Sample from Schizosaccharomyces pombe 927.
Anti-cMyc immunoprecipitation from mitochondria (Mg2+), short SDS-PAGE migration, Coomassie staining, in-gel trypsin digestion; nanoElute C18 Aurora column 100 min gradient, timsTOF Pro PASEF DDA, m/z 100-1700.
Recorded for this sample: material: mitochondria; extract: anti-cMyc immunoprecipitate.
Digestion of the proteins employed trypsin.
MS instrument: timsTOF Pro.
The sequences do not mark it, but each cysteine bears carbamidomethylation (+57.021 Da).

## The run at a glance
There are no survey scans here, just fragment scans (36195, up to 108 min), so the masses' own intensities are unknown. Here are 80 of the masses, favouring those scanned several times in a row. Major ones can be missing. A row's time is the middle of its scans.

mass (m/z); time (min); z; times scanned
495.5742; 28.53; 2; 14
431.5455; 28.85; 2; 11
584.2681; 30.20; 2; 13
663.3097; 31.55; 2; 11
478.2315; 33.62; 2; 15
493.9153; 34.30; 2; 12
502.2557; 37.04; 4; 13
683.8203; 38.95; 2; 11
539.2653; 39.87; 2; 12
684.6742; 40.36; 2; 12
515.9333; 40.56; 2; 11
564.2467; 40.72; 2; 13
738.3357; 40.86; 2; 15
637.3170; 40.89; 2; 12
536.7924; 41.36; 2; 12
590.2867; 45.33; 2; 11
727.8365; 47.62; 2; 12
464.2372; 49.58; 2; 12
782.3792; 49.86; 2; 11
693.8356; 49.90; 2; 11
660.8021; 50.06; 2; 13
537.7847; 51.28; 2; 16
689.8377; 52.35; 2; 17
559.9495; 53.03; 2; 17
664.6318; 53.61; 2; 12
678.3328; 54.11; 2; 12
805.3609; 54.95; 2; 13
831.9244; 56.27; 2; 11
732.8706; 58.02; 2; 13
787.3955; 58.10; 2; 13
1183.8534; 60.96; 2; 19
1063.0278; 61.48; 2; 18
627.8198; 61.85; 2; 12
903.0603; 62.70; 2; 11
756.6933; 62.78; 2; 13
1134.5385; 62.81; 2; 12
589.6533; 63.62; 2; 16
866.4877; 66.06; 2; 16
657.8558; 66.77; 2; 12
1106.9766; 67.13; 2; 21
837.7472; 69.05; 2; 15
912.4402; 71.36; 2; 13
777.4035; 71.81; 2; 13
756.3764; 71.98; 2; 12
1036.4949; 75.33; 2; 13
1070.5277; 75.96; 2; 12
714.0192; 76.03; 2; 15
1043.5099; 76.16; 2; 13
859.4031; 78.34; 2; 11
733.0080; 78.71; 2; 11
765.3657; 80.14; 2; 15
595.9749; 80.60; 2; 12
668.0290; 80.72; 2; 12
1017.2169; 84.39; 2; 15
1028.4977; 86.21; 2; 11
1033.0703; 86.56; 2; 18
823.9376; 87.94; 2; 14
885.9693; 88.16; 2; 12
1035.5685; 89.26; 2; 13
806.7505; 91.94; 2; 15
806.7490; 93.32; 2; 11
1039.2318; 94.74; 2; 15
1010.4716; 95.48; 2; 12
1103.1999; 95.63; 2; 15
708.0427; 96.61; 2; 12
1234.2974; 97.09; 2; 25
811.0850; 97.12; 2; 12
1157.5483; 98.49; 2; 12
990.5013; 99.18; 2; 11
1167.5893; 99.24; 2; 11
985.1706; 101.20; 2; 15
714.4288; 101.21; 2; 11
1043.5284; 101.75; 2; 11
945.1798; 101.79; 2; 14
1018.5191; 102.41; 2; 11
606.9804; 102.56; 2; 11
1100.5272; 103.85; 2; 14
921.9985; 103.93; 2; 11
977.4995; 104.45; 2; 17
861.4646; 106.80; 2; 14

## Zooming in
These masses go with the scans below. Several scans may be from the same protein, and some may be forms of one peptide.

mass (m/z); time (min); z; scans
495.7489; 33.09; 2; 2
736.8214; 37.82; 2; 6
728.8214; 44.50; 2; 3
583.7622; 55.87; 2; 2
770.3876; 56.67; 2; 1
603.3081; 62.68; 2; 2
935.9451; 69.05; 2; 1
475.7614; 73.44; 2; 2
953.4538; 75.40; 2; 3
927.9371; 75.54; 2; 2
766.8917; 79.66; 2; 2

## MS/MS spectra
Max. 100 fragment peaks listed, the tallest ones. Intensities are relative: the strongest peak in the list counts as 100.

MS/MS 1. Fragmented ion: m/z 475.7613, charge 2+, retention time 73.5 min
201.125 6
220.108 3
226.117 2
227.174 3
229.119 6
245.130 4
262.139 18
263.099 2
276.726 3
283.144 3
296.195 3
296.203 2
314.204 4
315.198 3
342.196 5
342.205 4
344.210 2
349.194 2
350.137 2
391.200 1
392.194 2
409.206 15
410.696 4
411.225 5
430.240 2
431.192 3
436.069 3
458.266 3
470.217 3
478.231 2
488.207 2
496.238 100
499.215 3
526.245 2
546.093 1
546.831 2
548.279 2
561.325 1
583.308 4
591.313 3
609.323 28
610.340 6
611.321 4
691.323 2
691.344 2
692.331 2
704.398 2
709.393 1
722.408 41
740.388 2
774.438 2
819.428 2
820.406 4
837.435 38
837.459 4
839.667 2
Suggested sequence: LDLISFDK
P(correct): 99%
From: Probable cation-transporting ATPase C1672.11c (SPCC1672.11c, O74431)
Assigned peaks: 262.14 -> y2; 409.21 -> y3; 496.24 -> y4; 609.32 -> y5; 722.41 -> y6; 837.44 -> y7; 229.12 -> b2; 342.21 -> b3; 391.20 -> y3-H2O; 478.23 -> y4-H2O; 591.31 -> y5-H2O; 704.40 -> y6-H2O; 819.43 -> y7-H2O; 820.41 -> y7-NH3; 201.13 -> a2; 314.20 -> a3; 227.17 -> LI internal; 350.14 -> SFD internal

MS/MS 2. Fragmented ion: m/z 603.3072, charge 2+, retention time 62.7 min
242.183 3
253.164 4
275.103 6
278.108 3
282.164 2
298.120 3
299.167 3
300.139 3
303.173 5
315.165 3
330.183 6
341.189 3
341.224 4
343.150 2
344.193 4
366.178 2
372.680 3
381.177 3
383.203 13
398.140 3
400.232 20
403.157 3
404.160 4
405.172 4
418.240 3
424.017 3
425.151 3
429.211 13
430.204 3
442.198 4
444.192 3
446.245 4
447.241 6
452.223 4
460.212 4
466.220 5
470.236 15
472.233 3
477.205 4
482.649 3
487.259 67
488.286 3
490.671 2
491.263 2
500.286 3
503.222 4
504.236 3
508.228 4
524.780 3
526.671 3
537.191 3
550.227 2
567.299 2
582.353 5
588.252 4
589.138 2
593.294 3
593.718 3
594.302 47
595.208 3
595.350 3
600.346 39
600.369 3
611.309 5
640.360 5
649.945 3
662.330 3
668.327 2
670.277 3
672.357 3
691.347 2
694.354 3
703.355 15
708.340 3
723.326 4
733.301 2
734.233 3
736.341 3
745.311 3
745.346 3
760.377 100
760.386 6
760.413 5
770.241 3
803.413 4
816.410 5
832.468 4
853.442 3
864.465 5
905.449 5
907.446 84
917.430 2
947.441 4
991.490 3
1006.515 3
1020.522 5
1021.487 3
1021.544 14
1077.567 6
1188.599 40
Suggested sequence: QGIFCISPQR
P(correct): 99%
From: Probable cation-transporting ATPase C1672.11c (SPCC1672.11c, O74431)
Assigned peaks: 303.17 -> y2; 400.23 -> y3; 487.26 -> y4; 600.35 -> y5; 760.38 -> y6; 907.45 -> y7; 1020.52 -> y8; 1077.57 -> y9; 299.17 -> b3; 446.25 -> b4; 383.20 -> y3-NH3; 470.24 -> y4-NH3; 429.21 -> b4-NH3; 588.25 -> b5-H2O; 594.30 -> precursor-H2O(2+)

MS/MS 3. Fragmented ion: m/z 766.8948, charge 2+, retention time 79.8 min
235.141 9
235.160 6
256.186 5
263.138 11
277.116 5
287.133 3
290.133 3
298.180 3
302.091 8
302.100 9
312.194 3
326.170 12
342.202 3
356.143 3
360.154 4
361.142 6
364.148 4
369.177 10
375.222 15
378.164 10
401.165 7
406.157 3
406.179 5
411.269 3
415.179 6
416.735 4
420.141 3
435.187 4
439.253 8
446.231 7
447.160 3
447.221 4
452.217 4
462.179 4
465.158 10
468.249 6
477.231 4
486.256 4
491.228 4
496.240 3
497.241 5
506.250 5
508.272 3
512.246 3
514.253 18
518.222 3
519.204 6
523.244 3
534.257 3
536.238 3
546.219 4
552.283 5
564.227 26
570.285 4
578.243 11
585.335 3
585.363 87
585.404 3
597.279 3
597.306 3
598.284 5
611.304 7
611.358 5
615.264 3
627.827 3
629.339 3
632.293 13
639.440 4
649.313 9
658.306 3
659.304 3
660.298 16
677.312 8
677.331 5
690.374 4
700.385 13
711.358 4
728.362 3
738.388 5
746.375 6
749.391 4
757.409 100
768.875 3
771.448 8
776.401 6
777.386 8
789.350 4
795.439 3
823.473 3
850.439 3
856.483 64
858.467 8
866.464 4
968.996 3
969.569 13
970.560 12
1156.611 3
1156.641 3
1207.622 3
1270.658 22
Suggested sequence: YVDGELVGDPLDIK
P(correct): 99%
From: Probable cation-transporting ATPase C1672.11c (SPCC1672.11c, O74431)
Assigned peaks: 375.22 -> y3; 585.36 -> y5; 700.39 -> y6; 757.41 -> y7; 856.48 -> y8; 969.57 -> y9; 1270.66 -> y12; 263.14 -> b2; 378.16 -> b3; 435.19 -> b4; 564.23 -> b5; 677.31 -> b6; 360.15 -> b3-H2O; 546.22 -> b5-H2O; 659.30 -> b6-H2O; 235.14 -> a2; 536.24 -> a5; 649.31 -> a6; 302.10 -> DGE internal; 326.17 -> DPL internal; 342.20 -> ELV internal; 369.18 -> VGDP internal; 401.17 -> VDGE internal; 415.18 -> DGEL internal; 439.25 -> PLDI internal

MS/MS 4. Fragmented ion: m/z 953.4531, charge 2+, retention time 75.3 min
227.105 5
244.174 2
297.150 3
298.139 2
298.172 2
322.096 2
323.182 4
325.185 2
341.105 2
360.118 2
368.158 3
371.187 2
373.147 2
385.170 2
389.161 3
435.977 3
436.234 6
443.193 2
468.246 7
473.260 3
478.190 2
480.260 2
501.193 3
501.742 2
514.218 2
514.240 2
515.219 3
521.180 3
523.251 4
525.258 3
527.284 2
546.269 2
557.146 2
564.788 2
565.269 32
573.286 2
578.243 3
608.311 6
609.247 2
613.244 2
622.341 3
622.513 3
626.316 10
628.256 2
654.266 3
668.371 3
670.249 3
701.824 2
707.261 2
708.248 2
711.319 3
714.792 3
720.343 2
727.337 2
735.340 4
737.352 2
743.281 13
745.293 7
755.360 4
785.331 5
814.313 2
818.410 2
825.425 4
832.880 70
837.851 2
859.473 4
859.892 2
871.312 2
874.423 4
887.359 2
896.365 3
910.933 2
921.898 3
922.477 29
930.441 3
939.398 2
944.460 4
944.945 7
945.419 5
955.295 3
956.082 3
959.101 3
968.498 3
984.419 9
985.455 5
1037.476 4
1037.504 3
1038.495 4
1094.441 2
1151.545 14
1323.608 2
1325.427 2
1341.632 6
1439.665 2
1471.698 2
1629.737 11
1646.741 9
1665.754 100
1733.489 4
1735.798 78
Suggested sequence: VAAPEGTENDPFIENFR
P(correct): 99%
From: Probable cation-transporting ATPase C1672.11c (SPCC1672.11c, O74431)
Assigned peaks: 436.23 -> y3; 565.27 -> y4; 825.43 -> y6; 922.48 -> y7; 1037.50 -> y8; 1151.55 -> y9; 832.88 -> y14(2+); 1735.80 -> y15; 468.25 -> b5; 525.26 -> b6; 626.32 -> b7; 755.36 -> b8; 984.42 -> b10; 1341.63 -> b13; 711.32 -> y12-NH3(2+); 1646.74 -> y14-H2O; 859.89 -> y15-NH3(2+); 608.31 -> b7-H2O; 737.35 -> b8-H2O; 1323.61 -> b13-H2O; 944.46 -> precursor-H2O(2+); 944.95 -> precursor-NH3(2+); 298.14 -> APE internal; 385.17 -> PEGT internal; 514.22 -> PEGTE internal; 628.26 -> PEGTEN internal

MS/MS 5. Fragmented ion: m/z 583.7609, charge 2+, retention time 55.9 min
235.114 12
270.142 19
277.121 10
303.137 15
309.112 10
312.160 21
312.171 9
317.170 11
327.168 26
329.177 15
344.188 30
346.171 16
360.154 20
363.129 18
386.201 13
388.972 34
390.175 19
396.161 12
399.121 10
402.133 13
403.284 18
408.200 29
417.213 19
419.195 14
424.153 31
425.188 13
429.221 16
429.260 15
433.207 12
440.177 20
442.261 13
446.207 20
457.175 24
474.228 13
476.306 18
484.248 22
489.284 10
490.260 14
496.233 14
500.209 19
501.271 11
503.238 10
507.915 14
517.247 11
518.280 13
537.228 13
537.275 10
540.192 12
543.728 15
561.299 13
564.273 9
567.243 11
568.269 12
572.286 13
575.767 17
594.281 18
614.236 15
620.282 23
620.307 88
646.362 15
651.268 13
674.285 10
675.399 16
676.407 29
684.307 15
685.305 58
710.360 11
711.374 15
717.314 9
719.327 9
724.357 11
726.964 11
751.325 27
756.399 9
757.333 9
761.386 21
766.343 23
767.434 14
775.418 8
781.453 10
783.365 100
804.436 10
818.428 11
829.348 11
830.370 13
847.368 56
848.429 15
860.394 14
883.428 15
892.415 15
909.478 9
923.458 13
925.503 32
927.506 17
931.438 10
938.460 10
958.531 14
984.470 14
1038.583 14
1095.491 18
Suggested sequence: ATFYFEM(+15.99)NK
P(correct): 90%
From: Plasma membrane iron permease (fip1, Q09919)
Assigned peaks: 537.23 -> y4; 684.31 -> y5; 847.37 -> y6; 1095.49 -> y8; 620.31 -> y5-CH4SO; 783.37 -> y6-CH4SO; 829.35 -> y6-H2O

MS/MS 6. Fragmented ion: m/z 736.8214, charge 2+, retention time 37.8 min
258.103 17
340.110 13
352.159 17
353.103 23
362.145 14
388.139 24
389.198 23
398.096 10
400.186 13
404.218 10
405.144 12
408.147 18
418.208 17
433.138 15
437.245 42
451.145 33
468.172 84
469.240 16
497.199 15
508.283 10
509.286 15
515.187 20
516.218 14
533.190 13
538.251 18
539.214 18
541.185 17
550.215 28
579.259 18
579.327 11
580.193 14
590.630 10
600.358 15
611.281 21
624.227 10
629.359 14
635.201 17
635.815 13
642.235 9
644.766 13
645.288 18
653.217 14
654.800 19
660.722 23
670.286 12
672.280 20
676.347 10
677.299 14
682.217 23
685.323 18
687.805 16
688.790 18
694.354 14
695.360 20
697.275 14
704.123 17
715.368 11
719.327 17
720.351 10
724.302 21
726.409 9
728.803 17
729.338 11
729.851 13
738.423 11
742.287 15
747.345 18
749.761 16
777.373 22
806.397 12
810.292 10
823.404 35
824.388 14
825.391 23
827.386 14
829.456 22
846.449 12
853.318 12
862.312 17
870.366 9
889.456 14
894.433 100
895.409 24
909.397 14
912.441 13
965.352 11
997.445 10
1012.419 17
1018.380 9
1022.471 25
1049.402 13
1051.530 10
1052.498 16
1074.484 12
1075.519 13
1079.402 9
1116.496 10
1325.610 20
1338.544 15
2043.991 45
Suggested sequence: M(+15.99)SSEQAEDAAYVR
P(correct): 99%
From: Probable cation-transporting ATPase C1672.11c (SPCC1672.11c, O74431)
Assigned peaks: 437.25 -> y3; 508.28 -> y4; 579.33 -> y5; 694.35 -> y6; 823.40 -> y7; 894.43 -> y8; 1022.47 -> y9; 1325.61 -> y12; 451.15 -> b4; 965.35 -> b9; 676.35 -> y6-H2O; 611.28 -> y11-NH3(2+); 654.80 -> y12-NH3(2+); 433.14 -> b4-H2O; 1018.38 -> b10-H2O

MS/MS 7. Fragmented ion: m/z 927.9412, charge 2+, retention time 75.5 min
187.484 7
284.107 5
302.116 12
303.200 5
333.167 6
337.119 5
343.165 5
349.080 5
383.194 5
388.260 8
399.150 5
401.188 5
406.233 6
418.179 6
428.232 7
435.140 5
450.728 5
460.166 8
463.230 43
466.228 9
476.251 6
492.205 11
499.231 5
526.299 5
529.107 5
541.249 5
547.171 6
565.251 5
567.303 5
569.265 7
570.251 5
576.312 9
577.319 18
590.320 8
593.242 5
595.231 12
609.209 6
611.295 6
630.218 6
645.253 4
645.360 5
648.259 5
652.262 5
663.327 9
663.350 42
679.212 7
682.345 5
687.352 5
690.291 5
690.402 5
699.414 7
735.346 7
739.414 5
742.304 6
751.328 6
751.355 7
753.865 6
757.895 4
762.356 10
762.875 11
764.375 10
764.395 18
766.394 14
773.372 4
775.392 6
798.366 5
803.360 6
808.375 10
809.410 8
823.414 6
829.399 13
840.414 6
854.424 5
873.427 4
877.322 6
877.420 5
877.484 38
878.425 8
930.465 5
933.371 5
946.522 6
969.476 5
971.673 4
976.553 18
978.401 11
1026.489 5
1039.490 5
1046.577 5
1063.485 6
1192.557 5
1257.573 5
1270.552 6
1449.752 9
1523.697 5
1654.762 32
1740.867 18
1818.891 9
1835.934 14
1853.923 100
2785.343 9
Suggested sequence: TVMCTGDNVLTSICVGK
P(correct): 99%
From: Probable cation-transporting ATPase C1672.11c (SPCC1672.11c, O74431)
Assigned peaks: 303.20 -> y3; 463.23 -> y4; 576.31 -> y5; 663.35 -> y6; 764.40 -> y7; 877.48 -> y8; 976.55 -> y9; 682.35 -> y13(2+); 1523.70 -> y14; 762.36 -> y14(2+); 1654.76 -> y15; 877.42 -> y16(2+); 593.24 -> b5; 978.40 -> b9; 1192.56 -> b11

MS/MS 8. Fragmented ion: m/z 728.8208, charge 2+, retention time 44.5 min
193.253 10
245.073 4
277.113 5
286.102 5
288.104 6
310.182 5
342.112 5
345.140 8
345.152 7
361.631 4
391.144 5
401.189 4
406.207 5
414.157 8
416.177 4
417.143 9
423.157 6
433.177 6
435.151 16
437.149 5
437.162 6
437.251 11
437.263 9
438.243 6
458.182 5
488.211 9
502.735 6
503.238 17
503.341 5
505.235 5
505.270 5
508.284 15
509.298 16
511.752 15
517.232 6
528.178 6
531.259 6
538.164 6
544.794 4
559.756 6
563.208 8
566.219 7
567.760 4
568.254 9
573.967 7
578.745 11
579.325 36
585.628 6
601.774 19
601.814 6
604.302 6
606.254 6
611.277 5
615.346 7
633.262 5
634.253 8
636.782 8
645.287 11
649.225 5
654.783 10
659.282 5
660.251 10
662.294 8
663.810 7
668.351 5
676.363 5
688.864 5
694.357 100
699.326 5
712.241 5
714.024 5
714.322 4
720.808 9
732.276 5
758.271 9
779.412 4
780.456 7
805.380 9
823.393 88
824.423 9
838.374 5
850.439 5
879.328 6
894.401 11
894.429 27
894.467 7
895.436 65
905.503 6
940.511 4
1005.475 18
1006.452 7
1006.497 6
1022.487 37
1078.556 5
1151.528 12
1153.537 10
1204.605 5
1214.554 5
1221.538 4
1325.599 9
Compared with scan 6, the neutral mass is about 16.00 Da lighter. Shared peaks include scan 6's y3, y4, y5, y6, y7, y8, y9 and y12. Moved by the same mass: scan 6's b4 to 435.15.
Suggested sequence: MSSEQAEDAAYVR
P(correct): 99%
From: Probable cation-transporting ATPase C1672.11c (SPCC1672.11c, O74431)
Assigned peaks: 437.25 -> y3; 508.28 -> y4; 579.33 -> y5; 694.36 -> y6; 823.39 -> y7; 894.43 -> y8; 1022.49 -> y9; 511.75 -> y9(2+); 1151.53 -> y10; 1325.60 -> y12; 435.15 -> b4; 563.21 -> b5; 634.25 -> b6; 805.38 -> y7-H2O; 1005.48 -> y9-NH3; 502.74 -> y9-H2O(2+); 503.24 -> y9-NH3(2+); 567.76 -> y10-NH3(2+); 1221.54 -> y11-NH3; 611.28 -> y11-NH3(2+); 654.78 -> y12-NH3(2+); 288.10 -> b3-H2O; 417.14 -> b4-H2O; 606.25 -> a6; 345.14 -> SEQ internal; 416.18 -> SEQA internal

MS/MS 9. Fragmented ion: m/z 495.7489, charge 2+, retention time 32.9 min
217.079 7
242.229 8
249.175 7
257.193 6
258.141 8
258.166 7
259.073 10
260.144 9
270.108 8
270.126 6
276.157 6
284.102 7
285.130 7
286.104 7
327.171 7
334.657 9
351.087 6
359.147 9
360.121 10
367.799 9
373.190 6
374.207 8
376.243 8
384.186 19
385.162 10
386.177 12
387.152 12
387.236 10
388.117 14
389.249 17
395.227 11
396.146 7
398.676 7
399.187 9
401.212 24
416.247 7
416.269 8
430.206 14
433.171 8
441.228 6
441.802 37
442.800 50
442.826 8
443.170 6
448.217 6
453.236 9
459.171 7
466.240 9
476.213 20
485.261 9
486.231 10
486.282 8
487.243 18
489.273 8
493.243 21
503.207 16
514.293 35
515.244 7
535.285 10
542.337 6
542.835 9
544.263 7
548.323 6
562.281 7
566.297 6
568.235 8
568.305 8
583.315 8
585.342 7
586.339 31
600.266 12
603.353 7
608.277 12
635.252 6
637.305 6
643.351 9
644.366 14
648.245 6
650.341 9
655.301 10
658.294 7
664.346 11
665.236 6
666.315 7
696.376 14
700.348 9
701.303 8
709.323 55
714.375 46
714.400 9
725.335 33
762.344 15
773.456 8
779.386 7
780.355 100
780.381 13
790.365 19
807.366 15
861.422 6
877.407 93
Suggested sequence: IPATDQSMK
P(correct): 99%
From: Probable cation-transporting ATPase C1672.11c (SPCC1672.11c, O74431)
Assigned peaks: 493.24 -> y4; 709.32 -> y6; 780.36 -> y7; 877.41 -> y8; 260.14 -> y2-H2O; 476.21 -> y4-NH3; 762.34 -> y7-H2O; 430.21 -> y8-H2O(2+); 600.27 -> PATDQS internal

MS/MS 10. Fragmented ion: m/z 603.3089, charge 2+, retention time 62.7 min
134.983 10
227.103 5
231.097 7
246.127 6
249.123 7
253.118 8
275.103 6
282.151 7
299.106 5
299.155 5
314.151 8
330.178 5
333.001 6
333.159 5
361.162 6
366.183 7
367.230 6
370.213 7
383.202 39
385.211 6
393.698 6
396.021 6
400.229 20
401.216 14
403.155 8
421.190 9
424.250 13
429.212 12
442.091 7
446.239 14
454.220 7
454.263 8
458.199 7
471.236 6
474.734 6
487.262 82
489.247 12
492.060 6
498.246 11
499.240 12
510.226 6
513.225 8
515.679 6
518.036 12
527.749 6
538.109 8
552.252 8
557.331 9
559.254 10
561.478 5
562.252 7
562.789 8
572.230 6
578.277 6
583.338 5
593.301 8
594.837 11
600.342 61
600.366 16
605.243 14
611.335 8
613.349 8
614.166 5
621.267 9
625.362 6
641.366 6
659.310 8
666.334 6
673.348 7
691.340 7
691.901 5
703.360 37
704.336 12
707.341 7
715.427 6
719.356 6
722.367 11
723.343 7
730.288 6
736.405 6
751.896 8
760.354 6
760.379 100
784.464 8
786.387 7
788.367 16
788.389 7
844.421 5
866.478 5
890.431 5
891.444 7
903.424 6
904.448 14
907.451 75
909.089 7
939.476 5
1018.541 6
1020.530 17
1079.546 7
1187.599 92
Same precursor as scan 2 and at about the same time. Shared peaks include scan 2's b4, y3, y4, y5, y6, y7 and y8.
Suggested sequence: QGIFCISPQR
P(correct): 99%
From: Probable cation-transporting ATPase C1672.11c (SPCC1672.11c, O74431)
Assigned peaks: 400.23 -> y3; 487.26 -> y4; 600.34 -> y5; 760.38 -> y6; 907.45 -> y7; 454.22 -> y7(2+); 1020.53 -> y8; 446.24 -> b4; 719.36 -> b6; 903.42 -> b8; 383.20 -> y3-NH3; 890.43 -> y7-NH3; 429.21 -> b4-NH3; 788.37 -> b7-H2O; 421.19 -> IFC internal

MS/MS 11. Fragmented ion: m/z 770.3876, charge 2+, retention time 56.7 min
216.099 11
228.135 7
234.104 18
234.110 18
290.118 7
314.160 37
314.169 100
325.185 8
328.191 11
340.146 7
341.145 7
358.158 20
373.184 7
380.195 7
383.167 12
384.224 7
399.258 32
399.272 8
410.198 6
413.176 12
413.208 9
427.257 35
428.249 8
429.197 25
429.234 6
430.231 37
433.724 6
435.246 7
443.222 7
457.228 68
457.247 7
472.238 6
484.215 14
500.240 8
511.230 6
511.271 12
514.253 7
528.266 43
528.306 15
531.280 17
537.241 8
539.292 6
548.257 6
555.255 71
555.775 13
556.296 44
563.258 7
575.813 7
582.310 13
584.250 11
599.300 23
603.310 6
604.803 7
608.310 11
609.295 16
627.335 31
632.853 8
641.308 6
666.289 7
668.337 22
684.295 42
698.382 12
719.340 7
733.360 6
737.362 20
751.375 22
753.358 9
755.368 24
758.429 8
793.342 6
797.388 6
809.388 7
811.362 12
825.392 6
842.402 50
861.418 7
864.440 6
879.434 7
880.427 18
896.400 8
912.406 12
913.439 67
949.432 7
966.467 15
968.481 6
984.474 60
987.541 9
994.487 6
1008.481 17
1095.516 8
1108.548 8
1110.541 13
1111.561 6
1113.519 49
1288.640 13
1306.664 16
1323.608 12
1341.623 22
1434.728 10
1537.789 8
Suggested sequence: VVDLEAASSHTPVQS
P(correct): 99%
From: Plasma membrane iron permease (fip1, Q09919)
Assigned peaks: 234.11 -> y2; 430.23 -> y4; 531.28 -> y5; 668.34 -> y6; 755.37 -> y7; 842.40 -> y8; 913.44 -> y9; 457.23 -> y9(2+); 984.47 -> y10; 1113.52 -> y11; 1341.62 -> y13; 314.17 -> b3; 427.26 -> b4; 556.30 -> b5; 627.34 -> b6; 698.38 -> b7; 1110.54 -> b11; 555.78 -> b11(2+); 1306.66 -> b13; 1434.73 -> b14; 216.10 -> y2-H2O; 413.21 -> y4-NH3; 514.25 -> y5-NH3; 737.36 -> y7-H2O; 896.40 -> y9-NH3; 966.47 -> y10-H2O; 1095.52 -> y11-H2O; 548.26 -> y11-H2O(2+); 604.80 -> y12-H2O(2+); 1323.61 -> y13-H2O; 1288.64 -> b13-H2O; 399.26 -> a4; 528.31 -> a5; 228.14 -> VQ internal; 325.19 -> PVQ internal; 358.16 -> DLE internal; 383.17 -> ASSH internal; 413.18 -> SSHT internal; 429.20 -> DLEA internal

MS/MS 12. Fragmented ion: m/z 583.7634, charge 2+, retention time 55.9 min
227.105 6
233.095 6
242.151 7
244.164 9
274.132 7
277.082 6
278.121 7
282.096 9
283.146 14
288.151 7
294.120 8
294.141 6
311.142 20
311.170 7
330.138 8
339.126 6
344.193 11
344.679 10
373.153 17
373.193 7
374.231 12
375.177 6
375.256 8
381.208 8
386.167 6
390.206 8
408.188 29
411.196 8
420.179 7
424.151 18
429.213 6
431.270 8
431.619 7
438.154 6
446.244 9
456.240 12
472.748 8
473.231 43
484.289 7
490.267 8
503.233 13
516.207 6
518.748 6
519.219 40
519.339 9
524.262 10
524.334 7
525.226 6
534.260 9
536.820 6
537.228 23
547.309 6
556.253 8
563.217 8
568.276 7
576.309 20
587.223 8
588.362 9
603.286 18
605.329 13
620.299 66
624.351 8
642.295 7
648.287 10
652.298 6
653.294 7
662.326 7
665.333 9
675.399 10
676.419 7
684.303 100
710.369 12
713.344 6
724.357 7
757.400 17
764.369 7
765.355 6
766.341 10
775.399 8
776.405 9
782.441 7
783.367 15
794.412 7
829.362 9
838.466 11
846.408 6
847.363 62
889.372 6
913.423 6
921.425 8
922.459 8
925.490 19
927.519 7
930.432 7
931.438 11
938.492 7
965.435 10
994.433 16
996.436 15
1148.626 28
The same precursor as scan 5 and at about the same time. Recurring here: scan 5's y4, y5 and y6.
Suggested sequence: ATFYFEM(+15.99)NK
P(correct): 99%
From: Plasma membrane iron permease (fip1, Q09919)
Assigned peaks: 408.19 -> y3; 537.23 -> y4; 684.30 -> y5; 847.36 -> y6; 994.43 -> y7; 344.19 -> y3-CH4SO; 473.23 -> y4-CH4SO; 519.22 -> y4-H2O; 620.30 -> y5-CH4SO; 783.37 -> y6-CH4SO; 829.36 -> y6-H2O; 930.43 -> y7-CH4SO; 424.15 -> FEM(+15.99) internal

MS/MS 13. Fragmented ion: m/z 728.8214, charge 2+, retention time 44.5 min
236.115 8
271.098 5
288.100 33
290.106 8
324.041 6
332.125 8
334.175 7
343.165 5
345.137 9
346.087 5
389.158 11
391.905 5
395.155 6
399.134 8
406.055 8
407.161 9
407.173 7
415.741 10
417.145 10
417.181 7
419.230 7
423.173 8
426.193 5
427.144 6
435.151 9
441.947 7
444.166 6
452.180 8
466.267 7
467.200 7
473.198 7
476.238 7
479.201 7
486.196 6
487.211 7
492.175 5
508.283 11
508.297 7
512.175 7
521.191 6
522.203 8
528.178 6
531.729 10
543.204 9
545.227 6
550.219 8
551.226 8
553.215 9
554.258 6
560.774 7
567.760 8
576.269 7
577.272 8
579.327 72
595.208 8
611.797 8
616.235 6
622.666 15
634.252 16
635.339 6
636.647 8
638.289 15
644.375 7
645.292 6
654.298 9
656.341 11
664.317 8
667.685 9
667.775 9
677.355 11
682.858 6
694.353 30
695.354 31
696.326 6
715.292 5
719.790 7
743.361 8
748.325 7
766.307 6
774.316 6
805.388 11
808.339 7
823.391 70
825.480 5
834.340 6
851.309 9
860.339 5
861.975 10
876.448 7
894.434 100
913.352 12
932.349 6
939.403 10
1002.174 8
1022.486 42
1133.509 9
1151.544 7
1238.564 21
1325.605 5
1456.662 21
The same precursor as scan 8 and at about the same time. Shared peaks include that scan's y4, y5, y6, y7, y8, y9, y10 and y12.
Suggested sequence: MSSEQAEDAAYVR
P(correct): 99%
From: Probable cation-transporting ATPase C1672.11c (SPCC1672.11c, O74431)
Assigned peaks: 508.28 -> y4; 579.33 -> y5; 694.35 -> y6; 823.39 -> y7; 894.43 -> y8; 1022.49 -> y9; 1151.54 -> y10; 576.27 -> y10(2+); 1238.56 -> y11; 1325.61 -> y12; 435.15 -> b4; 634.25 -> b6; 805.39 -> y7-H2O; 1133.51 -> y10-H2O; 567.76 -> y10-NH3(2+); 654.30 -> y12-H2O(2+); 288.10 -> b3-H2O; 417.15 -> b4-H2O; 616.24 -> b6-H2O; 407.16 -> a4; 334.18 -> AYV internal

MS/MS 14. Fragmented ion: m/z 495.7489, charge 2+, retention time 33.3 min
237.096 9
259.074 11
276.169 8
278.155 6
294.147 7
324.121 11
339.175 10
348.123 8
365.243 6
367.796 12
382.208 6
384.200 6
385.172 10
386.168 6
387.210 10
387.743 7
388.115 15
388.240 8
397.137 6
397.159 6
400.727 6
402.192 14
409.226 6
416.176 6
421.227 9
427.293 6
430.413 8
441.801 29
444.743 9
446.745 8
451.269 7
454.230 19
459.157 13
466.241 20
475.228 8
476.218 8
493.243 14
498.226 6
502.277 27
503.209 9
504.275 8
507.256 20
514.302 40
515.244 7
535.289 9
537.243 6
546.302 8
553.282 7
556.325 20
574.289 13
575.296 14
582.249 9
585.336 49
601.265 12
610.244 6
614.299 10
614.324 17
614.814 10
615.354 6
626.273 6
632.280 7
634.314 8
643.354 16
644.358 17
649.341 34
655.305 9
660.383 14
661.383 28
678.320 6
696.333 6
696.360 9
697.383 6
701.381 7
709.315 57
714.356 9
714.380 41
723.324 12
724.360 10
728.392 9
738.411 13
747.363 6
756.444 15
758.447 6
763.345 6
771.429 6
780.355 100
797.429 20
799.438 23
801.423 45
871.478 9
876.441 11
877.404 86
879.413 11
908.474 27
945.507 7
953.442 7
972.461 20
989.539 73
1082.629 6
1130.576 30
Same precursor as scan 9 and at about the same time. Recurring here: scan 9's y4, y6, y7 and y8.
Suggested sequence: IPATDQSMK
P(correct): 99%
From: Probable cation-transporting ATPase C1672.11c (SPCC1672.11c, O74431)
Assigned peaks: 278.16 -> y2; 493.24 -> y4; 709.32 -> y6; 780.36 -> y7; 877.40 -> y8; 475.23 -> y4-H2O; 476.22 -> y4-NH3

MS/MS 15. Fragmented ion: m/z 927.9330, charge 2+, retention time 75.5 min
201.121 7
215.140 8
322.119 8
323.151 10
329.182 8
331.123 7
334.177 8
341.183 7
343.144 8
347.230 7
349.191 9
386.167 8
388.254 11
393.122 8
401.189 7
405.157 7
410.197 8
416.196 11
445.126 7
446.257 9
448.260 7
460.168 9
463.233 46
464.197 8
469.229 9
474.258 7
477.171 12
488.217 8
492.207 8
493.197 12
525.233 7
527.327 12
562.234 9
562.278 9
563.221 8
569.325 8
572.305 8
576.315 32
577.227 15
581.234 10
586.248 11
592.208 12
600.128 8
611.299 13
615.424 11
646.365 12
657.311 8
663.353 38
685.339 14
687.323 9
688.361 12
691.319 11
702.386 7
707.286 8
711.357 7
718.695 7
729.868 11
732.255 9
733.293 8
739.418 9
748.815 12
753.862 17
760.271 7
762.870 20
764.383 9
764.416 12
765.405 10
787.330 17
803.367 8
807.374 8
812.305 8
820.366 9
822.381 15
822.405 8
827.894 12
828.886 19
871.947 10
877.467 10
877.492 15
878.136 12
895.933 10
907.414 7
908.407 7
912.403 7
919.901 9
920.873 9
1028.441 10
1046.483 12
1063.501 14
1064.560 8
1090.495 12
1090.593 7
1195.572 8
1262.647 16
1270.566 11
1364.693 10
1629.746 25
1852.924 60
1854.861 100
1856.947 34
The same precursor as scan 7 and at about the same time. Recurring here: that scan's y4, y5, y6, y7 and y8.
Suggested sequence: TVMCTGDNVLTSICVGK
P(correct): 90%
From: Probable cation-transporting ATPase C1672.11c (SPCC1672.11c, O74431)
Assigned peaks: 463.23 -> y4; 576.32 -> y5; 663.35 -> y6; 764.38 -> y7; 877.49 -> y8; 1090.59 -> y10; 1262.65 -> y12; 827.89 -> y15(2+); 201.12 -> b2; 753.86 -> y14-NH3(2+)

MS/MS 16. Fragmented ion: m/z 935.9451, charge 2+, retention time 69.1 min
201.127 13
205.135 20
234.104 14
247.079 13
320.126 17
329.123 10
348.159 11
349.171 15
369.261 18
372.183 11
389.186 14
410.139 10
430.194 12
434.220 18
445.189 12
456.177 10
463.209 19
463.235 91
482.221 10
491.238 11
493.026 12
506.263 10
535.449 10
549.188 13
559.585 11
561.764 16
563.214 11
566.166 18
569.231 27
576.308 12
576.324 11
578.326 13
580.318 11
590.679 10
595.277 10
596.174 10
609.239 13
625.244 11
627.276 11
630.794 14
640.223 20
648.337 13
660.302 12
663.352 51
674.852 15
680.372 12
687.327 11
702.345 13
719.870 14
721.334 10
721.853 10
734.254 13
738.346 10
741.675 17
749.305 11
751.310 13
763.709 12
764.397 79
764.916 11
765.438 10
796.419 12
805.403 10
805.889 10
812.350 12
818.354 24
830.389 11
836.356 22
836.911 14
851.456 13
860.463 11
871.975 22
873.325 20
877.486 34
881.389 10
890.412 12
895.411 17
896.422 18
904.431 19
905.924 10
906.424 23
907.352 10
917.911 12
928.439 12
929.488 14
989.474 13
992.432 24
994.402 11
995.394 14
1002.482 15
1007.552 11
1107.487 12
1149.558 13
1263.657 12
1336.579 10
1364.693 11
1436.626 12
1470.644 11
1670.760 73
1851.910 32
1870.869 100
Relative to scan 7, this peptide measures about 16.01 Da heavier. The peaks in common include that scan's y4, y5, y6, y7 and y8. Shifted by that mass: that scan's b5 to 609.24, b9 to 994.40, y15 to 1670.76.
Suggested sequence: TVM(+15.99)CTGDNVLTSICVGK
P(correct): 99%
From: Probable cation-transporting ATPase C1672.11c (SPCC1672.11c, O74431)
Assigned peaks: 463.24 -> y4; 576.32 -> y5; 663.35 -> y6; 764.40 -> y7; 877.49 -> y8; 1670.76 -> y15; 348.16 -> b3; 609.24 -> b5; 994.40 -> b9; 1107.49 -> b10; 860.46 -> y8-NH3; 1870.87 -> precursor

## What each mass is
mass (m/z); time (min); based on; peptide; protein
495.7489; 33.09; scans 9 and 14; IPATDQSMK; SPCC1672.11c
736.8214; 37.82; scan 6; M(+15.99)SSEQAEDAAYVR; SPCC1672.11c
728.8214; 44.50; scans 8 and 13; MSSEQAEDAAYVR; SPCC1672.11c
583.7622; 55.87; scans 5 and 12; ATFYFEM(+15.99)NK; fip1
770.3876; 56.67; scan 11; VVDLEAASSHTPVQS; fip1
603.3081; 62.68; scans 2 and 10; QGIFCISPQR; SPCC1672.11c
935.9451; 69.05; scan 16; TVM(+15.99)CTGDNVLTSICVGK; SPCC1672.11c
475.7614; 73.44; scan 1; LDLISFDK; SPCC1672.11c
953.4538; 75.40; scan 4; VAAPEGTENDPFIENFR; SPCC1672.11c
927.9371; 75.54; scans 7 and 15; TVMCTGDNVLTSICVGK; SPCC1672.11c
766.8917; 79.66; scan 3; YVDGELVGDPLDIK; SPCC1672.11c

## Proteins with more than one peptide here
- Scans 1, 2, 3, 4, 6, 7, 8, 9, 10, 13, 14, 15 and 16: 7 peptides of Probable cation-transporting ATPase C1672.11c (SPCC1672.11c, O74431). These scans cover residues 242-258, 449-457, 597-606, 613-620, 678-691, 710-722 and 872-888 of its 1315 residues.
- Scans 5, 11 and 12: 2 peptides of Plasma membrane iron permease (fip1, Q09919). These scans cover residues 227-235 and 330-344 of its 397 residues.